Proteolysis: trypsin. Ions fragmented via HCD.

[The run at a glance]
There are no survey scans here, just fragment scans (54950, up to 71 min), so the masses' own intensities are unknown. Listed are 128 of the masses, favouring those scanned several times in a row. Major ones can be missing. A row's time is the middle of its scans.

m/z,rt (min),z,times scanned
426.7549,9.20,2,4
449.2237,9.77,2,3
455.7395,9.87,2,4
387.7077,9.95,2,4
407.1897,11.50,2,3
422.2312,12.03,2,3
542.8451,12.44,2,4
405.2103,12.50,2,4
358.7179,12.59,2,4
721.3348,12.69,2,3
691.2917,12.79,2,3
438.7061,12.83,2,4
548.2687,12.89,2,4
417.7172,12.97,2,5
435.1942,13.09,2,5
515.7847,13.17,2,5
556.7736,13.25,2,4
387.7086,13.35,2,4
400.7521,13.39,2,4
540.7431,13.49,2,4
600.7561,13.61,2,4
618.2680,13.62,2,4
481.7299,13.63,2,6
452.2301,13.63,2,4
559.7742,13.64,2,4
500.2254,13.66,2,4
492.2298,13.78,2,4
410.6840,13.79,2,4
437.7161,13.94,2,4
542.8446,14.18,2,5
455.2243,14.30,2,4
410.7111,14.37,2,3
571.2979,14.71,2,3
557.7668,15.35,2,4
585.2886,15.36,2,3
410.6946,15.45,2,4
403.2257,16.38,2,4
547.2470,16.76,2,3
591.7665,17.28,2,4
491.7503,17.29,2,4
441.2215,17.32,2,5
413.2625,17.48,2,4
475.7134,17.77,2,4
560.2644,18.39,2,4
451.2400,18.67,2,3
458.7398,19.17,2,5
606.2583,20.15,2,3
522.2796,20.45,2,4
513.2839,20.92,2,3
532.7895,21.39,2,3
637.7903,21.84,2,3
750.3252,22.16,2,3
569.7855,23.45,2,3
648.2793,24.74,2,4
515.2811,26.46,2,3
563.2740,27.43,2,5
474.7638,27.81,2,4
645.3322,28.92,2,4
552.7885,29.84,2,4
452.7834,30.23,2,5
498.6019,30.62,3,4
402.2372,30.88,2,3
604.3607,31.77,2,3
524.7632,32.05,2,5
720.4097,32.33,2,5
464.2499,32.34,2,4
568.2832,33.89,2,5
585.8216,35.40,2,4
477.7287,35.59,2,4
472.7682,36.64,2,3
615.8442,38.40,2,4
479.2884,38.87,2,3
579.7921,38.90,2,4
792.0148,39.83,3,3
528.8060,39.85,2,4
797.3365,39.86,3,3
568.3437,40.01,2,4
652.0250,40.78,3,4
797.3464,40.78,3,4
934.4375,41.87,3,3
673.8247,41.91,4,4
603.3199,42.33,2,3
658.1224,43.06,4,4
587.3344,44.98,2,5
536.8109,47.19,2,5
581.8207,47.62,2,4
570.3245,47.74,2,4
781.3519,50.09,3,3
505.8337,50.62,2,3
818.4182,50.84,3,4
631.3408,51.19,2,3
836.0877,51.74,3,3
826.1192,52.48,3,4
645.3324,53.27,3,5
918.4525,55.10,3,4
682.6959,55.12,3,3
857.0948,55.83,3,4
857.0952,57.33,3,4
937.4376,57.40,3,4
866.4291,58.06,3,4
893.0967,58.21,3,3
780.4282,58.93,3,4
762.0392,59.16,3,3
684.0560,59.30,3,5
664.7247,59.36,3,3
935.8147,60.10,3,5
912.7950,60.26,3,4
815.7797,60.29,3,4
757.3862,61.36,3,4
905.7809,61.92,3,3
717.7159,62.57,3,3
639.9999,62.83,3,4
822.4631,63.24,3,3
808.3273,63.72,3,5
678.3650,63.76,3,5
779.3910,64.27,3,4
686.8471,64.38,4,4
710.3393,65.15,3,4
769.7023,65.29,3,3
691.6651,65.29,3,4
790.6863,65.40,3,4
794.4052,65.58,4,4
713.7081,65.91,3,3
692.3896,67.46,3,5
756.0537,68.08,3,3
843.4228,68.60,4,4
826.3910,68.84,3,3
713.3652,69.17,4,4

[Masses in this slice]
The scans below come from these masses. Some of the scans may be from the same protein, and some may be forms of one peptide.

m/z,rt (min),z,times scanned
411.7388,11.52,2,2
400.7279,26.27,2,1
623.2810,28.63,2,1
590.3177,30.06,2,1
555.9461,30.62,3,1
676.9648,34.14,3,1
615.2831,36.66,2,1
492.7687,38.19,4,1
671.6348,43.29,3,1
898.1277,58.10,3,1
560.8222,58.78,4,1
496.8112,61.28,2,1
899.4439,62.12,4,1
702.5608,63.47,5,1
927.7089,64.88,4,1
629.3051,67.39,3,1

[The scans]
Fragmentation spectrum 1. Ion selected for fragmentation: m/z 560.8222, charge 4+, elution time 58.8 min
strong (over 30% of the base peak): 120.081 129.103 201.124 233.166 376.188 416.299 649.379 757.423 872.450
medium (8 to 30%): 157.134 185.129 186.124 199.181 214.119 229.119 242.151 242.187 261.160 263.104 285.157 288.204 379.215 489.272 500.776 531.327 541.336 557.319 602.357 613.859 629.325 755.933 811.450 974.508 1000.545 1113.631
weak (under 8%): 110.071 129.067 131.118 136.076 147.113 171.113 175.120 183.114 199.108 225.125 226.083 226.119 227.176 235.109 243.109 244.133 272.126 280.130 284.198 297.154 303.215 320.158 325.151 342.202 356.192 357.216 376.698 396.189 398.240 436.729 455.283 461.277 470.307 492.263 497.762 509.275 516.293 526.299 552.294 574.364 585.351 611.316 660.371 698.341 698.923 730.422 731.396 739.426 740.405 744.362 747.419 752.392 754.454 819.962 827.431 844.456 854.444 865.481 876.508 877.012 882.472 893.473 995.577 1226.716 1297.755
Matched peaks: 120.081 imm. F, 129.103 y1-H2O, 147.113 y1, 157.134 internal AL-CO, 171.113 internal VA, 185.129 internal AL, 186.124 internal NV-CO, 199.181 internal LL-CO, 201.124 internal DL-CO, 214.119 internal NV, 227.176 internal LL, 229.119 internal DL, 233.166 a2, 235.109 internal FD-CO, 242.151 internal LQ, 242.187 internal IK, 243.109 internal QN, 261.160 b2, 263.104 internal FD, 284.198 internal VAL, 285.157 internal NVA, 303.215 y2, 342.202 internal DLL, 356.192 internal LQN, 357.216 internal IKD, 376.188 b3, 379.215 y6^2, 398.240 internal NVAL, 416.299 y3, 436.729 y7^2, 461.277 a4, 489.272 b4, 492.263 y8-NH3^2, 500.776 y8^2, 531.327 y4, 557.319 y9^2, 574.364 a5, 602.357 b5, 611.316 internal PEDLR, 613.859 y10^2, 649.379 y11^2, 660.371 y5, 730.422 b6, 747.419 y13-NH3^2, 755.933 y13^2, 757.423 y6, 811.450 y14-NH3^2, 819.962 y14^2, 827.431 b7-NH3, 844.456 b7, 854.444 y7-H2O, 872.450 y7, 876.508 y15^2, 877.012 y15^2+i, 1000.545 y8, 1113.631 y9, 1226.716 y10, 1297.755 y11
Interpretation: LFDLLQNVALIKDPEDLRK
Assignment confidence: 99%
Competing matches: none close

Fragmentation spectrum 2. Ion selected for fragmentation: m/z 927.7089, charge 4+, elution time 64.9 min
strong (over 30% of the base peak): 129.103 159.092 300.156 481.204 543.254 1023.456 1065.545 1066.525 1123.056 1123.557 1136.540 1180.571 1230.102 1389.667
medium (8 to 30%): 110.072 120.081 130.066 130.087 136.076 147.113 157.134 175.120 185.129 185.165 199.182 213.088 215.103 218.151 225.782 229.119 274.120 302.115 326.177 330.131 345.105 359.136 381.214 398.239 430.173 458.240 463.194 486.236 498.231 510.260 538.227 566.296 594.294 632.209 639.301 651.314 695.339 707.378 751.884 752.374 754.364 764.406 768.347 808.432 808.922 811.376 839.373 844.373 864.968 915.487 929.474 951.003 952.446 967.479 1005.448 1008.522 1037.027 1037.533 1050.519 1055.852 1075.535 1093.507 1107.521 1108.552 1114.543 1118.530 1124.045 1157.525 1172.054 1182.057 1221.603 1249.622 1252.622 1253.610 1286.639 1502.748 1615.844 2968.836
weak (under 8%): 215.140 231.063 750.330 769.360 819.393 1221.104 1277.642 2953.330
Matched peaks: 110.072 imm. H, 129.103 y1-H2O, 130.087 y1-NH3, 136.076 imm. Y, 147.113 y1, 157.134 a2, 159.092 imm. W, 185.129 b2, 213.088 internal PD, 215.103 internal VD, 215.140 internal TL, 218.151 y2, 229.119 internal LD, 231.063 internal DD, 274.120 internal DW-CO, 300.156 b3, 302.115 internal DW, 330.131 internal VDD, 345.105 internal DDGG, 359.136 internal DWG, 381.214 y3, 458.240 a4, 481.204 internal PGGGPD, 486.236 b4, 510.260 y4, 543.254 b5, 639.301 y5, 695.339 y12^2, 750.330 y6-H2O, 751.884 y13^2, 754.364 b8, 768.347 y6, 808.432 y14^2, 811.376 b9, 839.373 y7, 864.968 y15^2, 915.487 y16^2, 951.003 y17^2, 967.479 y8, 1005.448 b11-H2O, 1008.522 y18^2, 1023.456 b11, 1037.027 y19^2, 1037.533 y19^2+i, 1055.852 y31^3, 1065.545 y20^2, 1066.525 y9, 1108.552 a12, 1114.543 y21-NH3^2, 1118.530 b12-H2O, 1123.056 y21^2, 1123.557 y10, 1136.540 b12, 1172.054 y22-NH3^2, 1180.571 y22^2, 1221.104 y23-H2O^2, 1221.603 y23-NH3^2, 1230.102 y23^2, 1249.622 b13, 1252.622 y11, 1277.642 y24-H2O^2, 1286.639 y24^2, 1389.667 y12, 1502.748 y13, 1615.844 y14
Interpretation: ALDWGPGGGPDLIVDDGGDATLLIHEGVKAEEEYAK
Assignment confidence: 99%
Competing matches: none close

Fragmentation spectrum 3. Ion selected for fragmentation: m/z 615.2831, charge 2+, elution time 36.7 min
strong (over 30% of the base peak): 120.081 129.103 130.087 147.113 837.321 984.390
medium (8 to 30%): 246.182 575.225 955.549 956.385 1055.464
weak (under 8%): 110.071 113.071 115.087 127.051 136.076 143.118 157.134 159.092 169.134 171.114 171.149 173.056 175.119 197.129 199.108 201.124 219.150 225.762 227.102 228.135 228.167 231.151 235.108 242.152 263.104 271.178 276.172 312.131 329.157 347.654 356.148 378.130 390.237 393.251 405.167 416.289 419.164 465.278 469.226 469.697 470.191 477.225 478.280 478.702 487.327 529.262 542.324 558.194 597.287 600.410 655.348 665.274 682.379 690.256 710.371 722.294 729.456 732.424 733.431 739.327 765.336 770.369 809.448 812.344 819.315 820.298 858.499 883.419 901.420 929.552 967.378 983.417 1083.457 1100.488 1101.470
Matched peaks: 120.081 imm. F, 129.103 y1-H2O, 130.087 y1-NH3, 147.113 y1, 173.056 b2, 235.108 internal DF-CO, 246.182 y2, 263.104 internal DF, 312.131 b3-NH3, 329.157 b3, 378.130 internal DFD, 393.251 y3, 419.164 b7^2, 529.262 y8^2, 558.194 b5-NH3, 575.225 b5, 655.348 y5, 722.294 b6, 770.369 y6, 819.315 b7-H2O, 820.298 b7-NH3, 837.321 b7, 901.420 y7, 984.390 b8, 1055.464 a9, 1083.457 b9
Interpretation: GDRMDFDFVK
Assignment confidence: 99%
Competing matches: none close
Probable second peptide in the scan: FKPEEIAGIVK, charge 2, m/z 615.86; its peaks: 276.172 b2, 416.289 y4, 487.327 y5, 600.410 y6, 729.456 y7, 858.499 y8, 955.549 y9

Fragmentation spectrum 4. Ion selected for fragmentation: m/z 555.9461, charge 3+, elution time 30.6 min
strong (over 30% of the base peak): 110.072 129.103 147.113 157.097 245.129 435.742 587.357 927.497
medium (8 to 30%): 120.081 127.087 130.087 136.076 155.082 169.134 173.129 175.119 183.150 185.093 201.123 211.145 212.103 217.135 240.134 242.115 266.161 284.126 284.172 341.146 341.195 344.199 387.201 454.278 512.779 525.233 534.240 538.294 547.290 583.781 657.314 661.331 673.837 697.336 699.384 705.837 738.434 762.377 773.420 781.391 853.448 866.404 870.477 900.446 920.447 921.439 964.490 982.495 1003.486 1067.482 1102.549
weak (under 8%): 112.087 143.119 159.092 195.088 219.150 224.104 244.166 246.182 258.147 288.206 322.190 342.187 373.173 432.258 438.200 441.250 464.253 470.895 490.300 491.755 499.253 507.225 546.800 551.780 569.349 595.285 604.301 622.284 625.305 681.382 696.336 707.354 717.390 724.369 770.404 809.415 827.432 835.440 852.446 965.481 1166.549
Matched peaks: 112.087 imm. R-NH3, 120.081 imm. F, 129.103 a2, 130.087 y1-NH3, 147.113 y1, 157.097 b2, 258.147 y2-H2O, 344.199 internal VPF, 432.258 y3, 470.895 y13^3, 534.240 y10^2, 547.290 y4, 551.780 y11-CH4SO^2, 583.781 y11^2, 604.301 y5, 657.314 y12^2, 661.331 y6, 673.837 y13-CH4SO^2, 705.837 y13^2, 762.377 y7, 920.447 y9, 1003.486 y10-CH4SO, 1067.482 y10, 1102.549 y11-CH4SO, 1166.549 y11
Interpretation: VGVPFVM[Oxidation]GTTGGDREK
Assignment confidence: 99%
Competing matches: none close

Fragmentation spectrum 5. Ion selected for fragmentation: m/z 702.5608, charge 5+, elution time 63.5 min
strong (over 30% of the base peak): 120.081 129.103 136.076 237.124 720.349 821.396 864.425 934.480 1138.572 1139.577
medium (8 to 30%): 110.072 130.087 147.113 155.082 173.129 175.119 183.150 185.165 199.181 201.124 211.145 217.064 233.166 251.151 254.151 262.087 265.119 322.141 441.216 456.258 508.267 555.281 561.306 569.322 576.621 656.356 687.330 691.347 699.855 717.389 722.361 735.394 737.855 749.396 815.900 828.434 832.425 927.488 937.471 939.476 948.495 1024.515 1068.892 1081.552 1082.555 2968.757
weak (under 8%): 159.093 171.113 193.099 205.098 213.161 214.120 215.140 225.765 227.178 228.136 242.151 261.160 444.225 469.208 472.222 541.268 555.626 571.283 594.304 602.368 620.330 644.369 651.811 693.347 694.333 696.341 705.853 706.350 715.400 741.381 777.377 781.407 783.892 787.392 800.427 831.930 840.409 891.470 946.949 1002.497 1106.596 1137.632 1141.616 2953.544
Matched peaks: 110.072 imm. H, 136.076 imm. Y, 175.119 y1, 262.087 b2, 444.225 a4, 472.222 b4, 571.283 b5, 602.368 y6, 691.347 b12-NH3^2, 699.855 b12^2, 717.389 y7, 749.396 b13^2, 777.377 y15-H2O^2, 891.470 b16^2, 946.949 y19-H2O^2, 1082.555 y31^3
Interpretation: M[Oxidation]NPLVSVLHLYDVVNAPGVTADISHMDTGAVVR selected as M+2
Assignment confidence: 60%
Competing matches: none close

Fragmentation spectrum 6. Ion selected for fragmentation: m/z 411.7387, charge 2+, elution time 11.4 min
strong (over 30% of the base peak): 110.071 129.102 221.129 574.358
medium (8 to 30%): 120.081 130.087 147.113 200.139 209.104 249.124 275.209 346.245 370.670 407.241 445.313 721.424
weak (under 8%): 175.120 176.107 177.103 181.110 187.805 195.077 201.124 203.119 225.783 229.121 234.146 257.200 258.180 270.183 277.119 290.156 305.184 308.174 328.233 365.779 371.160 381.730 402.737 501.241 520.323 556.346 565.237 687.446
Matched peaks: 120.081 imm. F, 129.102 y1-H2O, 130.087 y1-NH3, 147.113 y1, 200.139 internal AK, 201.124 internal EV-CO, 221.129 a2, 229.121 internal EV, 249.124 b2, 257.200 y2-H2O, 258.180 y2-NH3, 275.209 y2, 277.119 internal FE, 328.233 y3-H2O, 346.245 y3, 402.737 p-H2O^2, 445.313 y4, 556.346 y5-H2O, 574.358 y5, 721.424 y6
Interpretation: TFEVAKK
Assignment confidence: 99%
Competing matches: none close

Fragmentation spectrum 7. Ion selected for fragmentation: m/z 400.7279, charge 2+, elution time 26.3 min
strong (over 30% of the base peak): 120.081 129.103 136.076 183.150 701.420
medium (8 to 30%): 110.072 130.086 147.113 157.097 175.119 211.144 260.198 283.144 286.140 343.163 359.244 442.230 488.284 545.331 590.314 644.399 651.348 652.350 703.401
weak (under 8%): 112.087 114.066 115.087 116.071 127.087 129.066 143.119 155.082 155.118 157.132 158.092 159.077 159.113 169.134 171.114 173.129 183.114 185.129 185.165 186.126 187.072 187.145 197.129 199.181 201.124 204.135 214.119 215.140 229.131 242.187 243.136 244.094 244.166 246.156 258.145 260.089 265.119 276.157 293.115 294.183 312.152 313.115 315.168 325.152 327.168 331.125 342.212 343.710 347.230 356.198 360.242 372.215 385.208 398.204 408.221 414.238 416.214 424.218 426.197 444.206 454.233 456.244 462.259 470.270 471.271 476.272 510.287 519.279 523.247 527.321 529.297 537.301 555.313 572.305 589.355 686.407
Matched peaks: 129.103 y1-H2O, 130.086 y1-NH3, 147.113 y1, 183.150 a2, 211.144 b2, 242.187 y2-H2O, 244.094 internal AGD, 260.089 internal GDS, 260.198 y2, 331.125 internal AGDS, 347.230 y3, 454.233 b5, 462.259 y4, 519.279 y5, 523.247 b6-H2O, 572.305 y6-H2O, 590.314 y6, 703.401 y7
Interpretation: PLAGDSIK
Assignment confidence: 99%
Competing matches: none close

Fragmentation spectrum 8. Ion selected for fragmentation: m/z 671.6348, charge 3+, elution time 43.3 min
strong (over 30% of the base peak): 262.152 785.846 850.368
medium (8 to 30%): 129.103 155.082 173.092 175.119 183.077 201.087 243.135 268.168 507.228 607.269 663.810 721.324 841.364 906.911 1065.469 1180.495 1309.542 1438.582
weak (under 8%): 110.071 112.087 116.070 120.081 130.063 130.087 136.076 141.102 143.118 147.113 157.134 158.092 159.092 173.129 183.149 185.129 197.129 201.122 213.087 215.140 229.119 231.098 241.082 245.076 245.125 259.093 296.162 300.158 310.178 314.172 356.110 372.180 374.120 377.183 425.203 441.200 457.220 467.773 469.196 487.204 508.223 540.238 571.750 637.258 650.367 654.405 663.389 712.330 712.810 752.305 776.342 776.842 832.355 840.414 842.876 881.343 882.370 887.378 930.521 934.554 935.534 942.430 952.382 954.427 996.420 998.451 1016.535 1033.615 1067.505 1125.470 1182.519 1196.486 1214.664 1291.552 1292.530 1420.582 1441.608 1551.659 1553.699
Matched peaks: 112.087 imm. R-NH3, 136.076 imm. Y, 157.134 internal AI-CO, 158.092 y1-NH3, 173.092 a2, 175.119 y1, 183.077 b2-H2O, 185.129 internal AI, 201.087 b2, 201.122 internal DL-CO, 215.140 internal IE-CO, 229.119 internal DL, 231.098 internal EE-CO, 241.082 internal EE-H2O, 243.135 internal IE, 245.076 internal ED, 245.125 y2-NH3, 259.093 internal EE, 262.152 y2, 296.162 b3-H2O, 300.158 internal DLA, 314.172 b3, 356.110 internal EED-H2O, 372.180 internal IEE, 374.120 internal EED, 377.183 y3, 425.203 b4-H2O, 487.204 internal IEED, 507.228 y8^2, 508.223 y4, 571.750 y9^2, 607.269 y10^2, 637.258 y5, 663.810 y11^2, 712.810 y12-NH3^2, 721.324 y12^2, 776.342 y6-NH3, 776.842 y13-H2O^2, 785.846 y13^2, 841.364 y14-H2O^2, 850.368 y14^2, 906.911 y15^2, 942.430 y16^2, 996.420 y8-NH3, 1125.470 y9-NH3
Interpretation: EAIEEDLAEGYREMDSR
Assignment confidence: 99%
Competing matches: none close

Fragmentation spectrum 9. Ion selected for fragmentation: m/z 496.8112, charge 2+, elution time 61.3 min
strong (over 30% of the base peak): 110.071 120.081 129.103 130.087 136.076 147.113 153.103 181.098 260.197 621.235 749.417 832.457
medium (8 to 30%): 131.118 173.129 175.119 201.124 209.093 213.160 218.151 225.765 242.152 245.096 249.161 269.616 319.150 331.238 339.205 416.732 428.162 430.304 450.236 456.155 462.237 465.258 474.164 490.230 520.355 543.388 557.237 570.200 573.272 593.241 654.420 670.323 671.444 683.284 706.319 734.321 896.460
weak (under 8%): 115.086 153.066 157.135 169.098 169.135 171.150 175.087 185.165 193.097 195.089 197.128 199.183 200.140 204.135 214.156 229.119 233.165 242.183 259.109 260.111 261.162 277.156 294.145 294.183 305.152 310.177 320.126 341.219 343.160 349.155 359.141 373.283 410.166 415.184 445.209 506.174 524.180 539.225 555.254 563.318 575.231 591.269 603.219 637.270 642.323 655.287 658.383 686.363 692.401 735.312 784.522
Matched peaks: 129.103 y1-H2O, 130.087 y1-NH3, 147.113 y1, 181.098 a2, 200.140 y2-H2O, 201.124 y2-NH3, 209.093 b2, 218.151 y2, 294.183 a3, 305.152 b3-NH3, 331.238 y3, 339.205 internal PIQ, 341.219 internal QIV, 430.304 y4, 450.236 b4, 543.388 y5, 563.318 b5, 654.420 y6-NH3, 671.444 y6, 784.522 y7
Interpretation: [Gln->pyro-Glu]-QPIQIVLAK
Assignment confidence: 50%
Competing matches: [Gln->pyro-Glu]-QPLQIVLAK - 50%

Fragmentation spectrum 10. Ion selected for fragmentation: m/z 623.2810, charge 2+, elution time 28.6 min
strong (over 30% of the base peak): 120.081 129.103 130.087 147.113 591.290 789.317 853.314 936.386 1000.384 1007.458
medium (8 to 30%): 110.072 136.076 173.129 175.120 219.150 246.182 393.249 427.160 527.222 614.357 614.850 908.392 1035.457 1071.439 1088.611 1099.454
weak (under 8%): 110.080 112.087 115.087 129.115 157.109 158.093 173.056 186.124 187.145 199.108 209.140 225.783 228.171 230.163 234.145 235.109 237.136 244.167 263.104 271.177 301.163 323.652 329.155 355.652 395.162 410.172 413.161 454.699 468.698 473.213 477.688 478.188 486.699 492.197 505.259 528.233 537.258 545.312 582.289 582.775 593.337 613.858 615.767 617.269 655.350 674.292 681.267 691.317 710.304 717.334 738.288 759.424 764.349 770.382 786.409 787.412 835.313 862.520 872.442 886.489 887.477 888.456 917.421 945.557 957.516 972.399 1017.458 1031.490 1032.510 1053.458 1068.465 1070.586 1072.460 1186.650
Relative to scan 3, the neutral mass is about 16.00 Da heavier. Shared peaks include scan 3's b2, b3, y1, y2, y3, y5 and y6. Moved by the same mass, divided by the ion's charge: scan 3's b6 to 738.288, b7 to 853.314, b7^2 to 427.160, b8 to 1000.384, b9 to 1099.454.
Matched peaks: 112.087 imm. R-NH3, 120.081 imm. F, 129.103 y1-H2O, 129.115 imm. R, 130.087 y1-NH3, 147.113 y1, 173.056 b2, 228.171 y2-H2O, 235.109 internal DF-CO, 246.182 y2, 263.104 internal DF, 301.163 a3, 329.155 b3, 393.249 y3, 410.172 internal FDF, 427.160 b7^2, 505.259 y8-CH4SO^2, 527.222 b5-CH4SO, 537.258 y8^2, 655.350 y5, 674.292 b6-CH4SO, 738.288 b6, 770.382 y6, 789.317 b7-CH4SO, 835.313 b7-H2O, 853.314 b7, 917.421 y7, 936.386 b8-CH4SO, 1000.384 b8, 1035.457 b9-CH4SO, 1099.454 b9
Interpretation: GDRM[Oxidation]DFDFVK
Assignment confidence: 99%
Competing matches: none close

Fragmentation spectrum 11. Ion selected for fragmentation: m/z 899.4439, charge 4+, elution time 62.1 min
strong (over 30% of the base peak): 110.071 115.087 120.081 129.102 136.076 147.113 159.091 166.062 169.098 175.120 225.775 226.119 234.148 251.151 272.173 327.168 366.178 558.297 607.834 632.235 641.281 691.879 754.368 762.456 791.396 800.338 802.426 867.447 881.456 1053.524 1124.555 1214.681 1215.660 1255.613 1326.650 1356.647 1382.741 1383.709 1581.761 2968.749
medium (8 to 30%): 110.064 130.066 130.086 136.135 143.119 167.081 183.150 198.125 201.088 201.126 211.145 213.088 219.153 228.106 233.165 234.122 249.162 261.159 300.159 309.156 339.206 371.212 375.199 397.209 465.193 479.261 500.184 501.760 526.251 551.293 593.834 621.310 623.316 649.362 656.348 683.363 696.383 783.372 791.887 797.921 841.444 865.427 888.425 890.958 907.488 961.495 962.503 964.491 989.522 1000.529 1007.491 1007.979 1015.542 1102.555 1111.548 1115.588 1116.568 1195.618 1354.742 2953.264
Matched peaks: 110.071 imm. H, 129.102 y1-H2O, 130.086 y1-NH3, 136.076 imm. Y, 147.113 y1, 159.091 imm. W, 169.098 internal PA, 198.125 internal PQ-CO, 213.088 internal PD, 226.119 internal PQ, 234.148 y2, 251.151 b2, 309.156 internal PQT-H2O, 327.168 internal PQT, 366.178 b3, 397.209 y3, 479.261 b4, 526.251 y4, 558.297 b10^2, 607.834 b11^2, 632.235 internal PDM[Oxidation]GTN, 641.281 y5, 649.362 b6, 656.348 b12^2, 691.879 b13^2, 754.368 y6, 762.456 b7, 791.396 y13^2, 797.921 b15^2, 867.447 y7, 1007.491 b19^2, 1053.524 y8, 1111.548 b21-NH3^2, 1115.588 b10, 1124.555 y9, 1255.613 y10, 1354.742 a13, 1356.647 y11, 1382.741 b13, 1581.761 y13
Interpretation: IHDLIGIHTDVPAPDM[Oxidation]GTNPQTMAWILDEYSK
Assignment confidence: 90%
Competing matches: none close

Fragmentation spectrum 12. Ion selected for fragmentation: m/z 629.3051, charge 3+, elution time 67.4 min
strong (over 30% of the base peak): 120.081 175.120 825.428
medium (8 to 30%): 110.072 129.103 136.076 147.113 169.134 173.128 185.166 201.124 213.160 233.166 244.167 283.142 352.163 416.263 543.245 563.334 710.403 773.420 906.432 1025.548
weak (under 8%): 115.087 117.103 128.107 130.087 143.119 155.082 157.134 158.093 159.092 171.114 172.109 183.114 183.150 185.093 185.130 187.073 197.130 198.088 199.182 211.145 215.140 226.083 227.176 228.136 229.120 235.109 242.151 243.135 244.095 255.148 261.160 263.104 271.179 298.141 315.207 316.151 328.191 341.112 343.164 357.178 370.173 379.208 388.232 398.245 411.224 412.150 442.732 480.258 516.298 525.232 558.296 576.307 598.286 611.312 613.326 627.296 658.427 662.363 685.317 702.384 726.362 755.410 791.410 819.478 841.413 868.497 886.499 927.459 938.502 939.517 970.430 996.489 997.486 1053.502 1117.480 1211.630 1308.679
Matched peaks: 120.081 imm. F, 158.093 y1-NH3, 175.120 y1, 226.083 b2-H2O, 244.095 b2, 341.112 b3-H2O, 379.208 y3, 412.150 b4-H2O, 480.258 y4, 525.232 b5-H2O, 543.245 b5, 627.296 y5, 662.363 y6-CH4SO, 726.362 y6, 791.410 y7-CH4SO, 906.432 y8-CH4SO, 970.430 y8, 1053.502 y9-CH4SO
Interpretation: ENDALLIFDEVM[Oxidation]TGFR
Assignment confidence: 99%
Competing matches: none close
Probable second peptide in the scan: IVDTFPGQSIDFFGALR, charge 3, m/z 628.33; its peaks: 213.160 b2, 416.263 y4, 563.334 y5, 576.307 b5, 710.403 y6, 825.428 y7, 1025.548 y9

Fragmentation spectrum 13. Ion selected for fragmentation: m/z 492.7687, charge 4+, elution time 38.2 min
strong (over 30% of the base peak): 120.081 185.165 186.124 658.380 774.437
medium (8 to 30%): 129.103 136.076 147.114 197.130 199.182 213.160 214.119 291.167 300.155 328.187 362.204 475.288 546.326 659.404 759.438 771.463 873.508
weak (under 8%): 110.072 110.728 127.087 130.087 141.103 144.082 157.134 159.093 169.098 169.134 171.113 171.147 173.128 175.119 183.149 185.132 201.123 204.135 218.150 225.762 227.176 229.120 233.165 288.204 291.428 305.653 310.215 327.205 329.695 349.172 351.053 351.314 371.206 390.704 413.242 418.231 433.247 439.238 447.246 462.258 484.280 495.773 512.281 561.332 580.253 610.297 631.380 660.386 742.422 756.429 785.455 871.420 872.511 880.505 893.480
Matched peaks: 110.072 imm. H, 120.081 imm. F, 129.103 y1-H2O, 130.087 y1-NH3, 147.114 y1, 169.098 b2-NH3, 186.124 b2, 201.123 y2-NH3, 218.150 y2, 305.653 b6^2, 390.704 b8^2, 418.231 y4, 447.246 b9^2, 495.773 b10^2, 610.297 b6, 893.480 b9
Interpretation: KGGTEHLGLPVFNTVAEAK
Assignment confidence: 90%
Competing matches: none close

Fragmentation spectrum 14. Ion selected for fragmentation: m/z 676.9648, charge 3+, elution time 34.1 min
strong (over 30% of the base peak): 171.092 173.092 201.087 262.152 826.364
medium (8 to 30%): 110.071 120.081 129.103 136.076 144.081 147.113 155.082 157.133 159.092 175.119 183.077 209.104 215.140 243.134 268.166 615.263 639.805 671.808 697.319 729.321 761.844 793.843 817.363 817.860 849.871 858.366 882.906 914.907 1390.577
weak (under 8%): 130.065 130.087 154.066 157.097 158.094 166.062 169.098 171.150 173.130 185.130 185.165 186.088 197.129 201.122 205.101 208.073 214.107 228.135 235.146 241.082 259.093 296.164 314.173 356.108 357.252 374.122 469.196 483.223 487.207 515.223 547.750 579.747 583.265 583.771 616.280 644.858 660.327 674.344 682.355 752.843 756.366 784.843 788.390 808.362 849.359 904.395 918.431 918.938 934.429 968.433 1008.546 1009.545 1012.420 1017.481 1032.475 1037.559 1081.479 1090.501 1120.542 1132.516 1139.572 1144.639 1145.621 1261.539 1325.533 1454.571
Relative to scan 8, this peptide measures about 15.99 Da heavier. Recurring here: that scan's b2, b3, y1 and y2. Shifted by that mass, divided by the ion's charge: scan 8's y8^2 to 515.223, y9^2 to 579.747, y10^2 to 615.263, y11^2 to 671.808, y12^2 to 729.321.
Matched peaks: 136.076 imm. Y, 158.094 y1-NH3, 173.092 a2, 175.119 y1, 183.077 b2-H2O, 201.087 b2, 262.152 y2, 296.164 b3-H2O, 314.173 b3, 356.108 internal EED-H2O, 374.122 internal EED, 483.223 y8-CH4SO^2, 487.207 internal IEED, 515.223 y8^2, 547.750 y9-CH4SO^2, 579.747 y9^2, 583.265 y10-CH4SO^2, 583.771 y10-CH4SO^2+i, 615.263 y10^2, 639.805 y11-CH4SO^2, 671.808 y11^2, 697.319 y12-CH4SO^2, 729.321 y12^2, 761.844 y13-CH4SO^2, 784.843 y13-H2O^2, 793.843 y13^2, 817.860 b14-H2O^2, 826.364 y14-CH4SO^2, 849.359 y14-H2O^2, 858.366 y14^2, 882.906 y15-CH4SO^2, 914.907 y15^2, 1012.420 y8-NH3
Interpretation: EAIEEDLAEGYREM[Oxidation]DSR
Assignment confidence: 99%
Competing matches: none close

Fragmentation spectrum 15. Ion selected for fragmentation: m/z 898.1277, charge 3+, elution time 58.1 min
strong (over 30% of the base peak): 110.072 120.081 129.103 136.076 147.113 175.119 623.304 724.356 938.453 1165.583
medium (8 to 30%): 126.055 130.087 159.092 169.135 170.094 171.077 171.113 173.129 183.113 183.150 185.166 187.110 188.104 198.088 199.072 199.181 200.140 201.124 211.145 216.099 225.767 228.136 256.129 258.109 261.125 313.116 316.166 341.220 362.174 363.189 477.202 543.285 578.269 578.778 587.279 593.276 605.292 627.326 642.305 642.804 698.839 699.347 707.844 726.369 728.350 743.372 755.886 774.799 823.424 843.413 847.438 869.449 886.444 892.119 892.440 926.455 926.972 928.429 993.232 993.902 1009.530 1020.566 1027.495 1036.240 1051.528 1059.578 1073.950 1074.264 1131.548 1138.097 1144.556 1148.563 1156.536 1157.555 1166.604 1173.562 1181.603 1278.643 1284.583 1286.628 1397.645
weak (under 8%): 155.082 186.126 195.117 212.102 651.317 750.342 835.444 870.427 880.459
Matched peaks: 129.103 y1-H2O, 130.087 y1-NH3, 136.076 imm. Y, 147.113 y1, 173.129 internal TV-CO, 183.113 internal TV-H2O, 188.104 a2, 198.088 b2-H2O, 199.072 b2-NH3, 200.140 internal LN-CO, 201.124 internal TV, 216.099 b2, 228.136 internal LN, 258.109 internal EQ, 261.125 internal PY, 313.116 b3-H2O, 341.220 internal LLN, 362.174 internal TPY, 363.189 y3, 477.202 internal PYTD, 578.269 b11-H2O^2, 587.279 b11^2, 605.292 y5-H2O, 623.304 y5, 642.305 b12-H2O^2, 642.804 b12-NH3^2, 651.317 b12^2, 698.839 b13-H2O^2, 699.347 b13-NH3^2, 707.844 b13^2, 724.356 y6, 755.886 b14-NH3^2, 823.424 y7, 869.449 b16-NH3^2, 892.119 p-H2O^3, 892.440 p-NH3^3, 926.455 b17-H2O^2, 926.972 b17-NH3^2, 928.429 b9-NH3, 938.453 y8, 1009.530 y17^2, 1027.495 b10-NH3, 1051.528 y9, 1138.097 y20^2, 1148.563 y10-NH3, 1156.536 b11-NH3, 1165.583 y10, 1173.562 b11, 1181.603 y21^2, 1278.643 y11, 1284.583 b12-NH3, 1397.645 b13-NH3
Interpretation: QSDSGTVNRVEQLLNLDVTPYTDK
Assignment confidence: 90%
Competing matches: none close

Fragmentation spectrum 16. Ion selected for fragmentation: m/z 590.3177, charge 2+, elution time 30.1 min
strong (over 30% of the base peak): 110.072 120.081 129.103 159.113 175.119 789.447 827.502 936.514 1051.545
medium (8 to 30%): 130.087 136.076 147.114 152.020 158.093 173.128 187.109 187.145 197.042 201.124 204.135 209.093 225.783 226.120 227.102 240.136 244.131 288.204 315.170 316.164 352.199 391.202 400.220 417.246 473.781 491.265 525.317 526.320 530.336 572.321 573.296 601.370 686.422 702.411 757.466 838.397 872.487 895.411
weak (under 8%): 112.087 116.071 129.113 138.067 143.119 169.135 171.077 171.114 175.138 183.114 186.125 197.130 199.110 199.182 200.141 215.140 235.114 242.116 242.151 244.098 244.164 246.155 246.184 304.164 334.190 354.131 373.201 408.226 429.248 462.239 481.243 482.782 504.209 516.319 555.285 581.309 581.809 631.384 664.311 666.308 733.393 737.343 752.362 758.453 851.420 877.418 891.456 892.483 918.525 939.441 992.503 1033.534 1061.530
Matched peaks: 112.087 imm. R-NH3, 120.081 imm. F, 129.113 imm. R, 158.093 y1-NH3, 175.119 y1, 226.120 b2-H2O, 227.102 b2-NH3, 244.131 b2, 304.164 y2, 373.201 b7-H2O^2, 391.202 b3, 400.220 y3-NH3, 417.246 y3, 530.336 y4, 581.309 p-H2O^2, 581.809 p-NH3^2, 601.370 y5, 702.411 y6, 789.447 y7, 936.514 y8, 1033.534 y9-H2O, 1051.545 y9
Interpretation: KDFSTAILER
Assignment confidence: 90%
Competing matches: none close

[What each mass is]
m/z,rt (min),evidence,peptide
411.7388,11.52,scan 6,TFEVAKK
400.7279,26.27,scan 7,PLAGDSIK
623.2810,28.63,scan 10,GDRM[Oxidation]DFDFVK
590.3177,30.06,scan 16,KDFSTAILER
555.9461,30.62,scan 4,VGVPFVM[Oxidation]GTTGGDREK
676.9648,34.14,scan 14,EAIEEDLAEGYREM[Oxidation]DSR
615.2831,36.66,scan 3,GDRMDFDFVK
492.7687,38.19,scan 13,KGGTEHLGLPVFNTVAEAK
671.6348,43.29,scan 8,EAIEEDLAEGYREMDSR
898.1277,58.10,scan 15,QSDSGTVNRVEQLLNLDVTPYTDK
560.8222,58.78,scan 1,LFDLLQNVALIKDPEDLRK
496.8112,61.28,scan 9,[Gln->pyro-Glu]-QPIQIVLAK (I or L uncertain)
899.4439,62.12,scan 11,IHDLIGIHTDVPAPDM[Oxidation]GTNPQTMAWILDEYSK
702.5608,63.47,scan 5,M[Oxidation]NPLVSVLHLYDVVNAPGVTADISHMDTGAVVR selected as M+2 (uncertain)
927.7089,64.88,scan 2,ALDWGPGGGPDLIVDDGGDATLLIHEGVKAEEEYAK
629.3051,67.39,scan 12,ENDALLIFDEVM[Oxidation]TGFR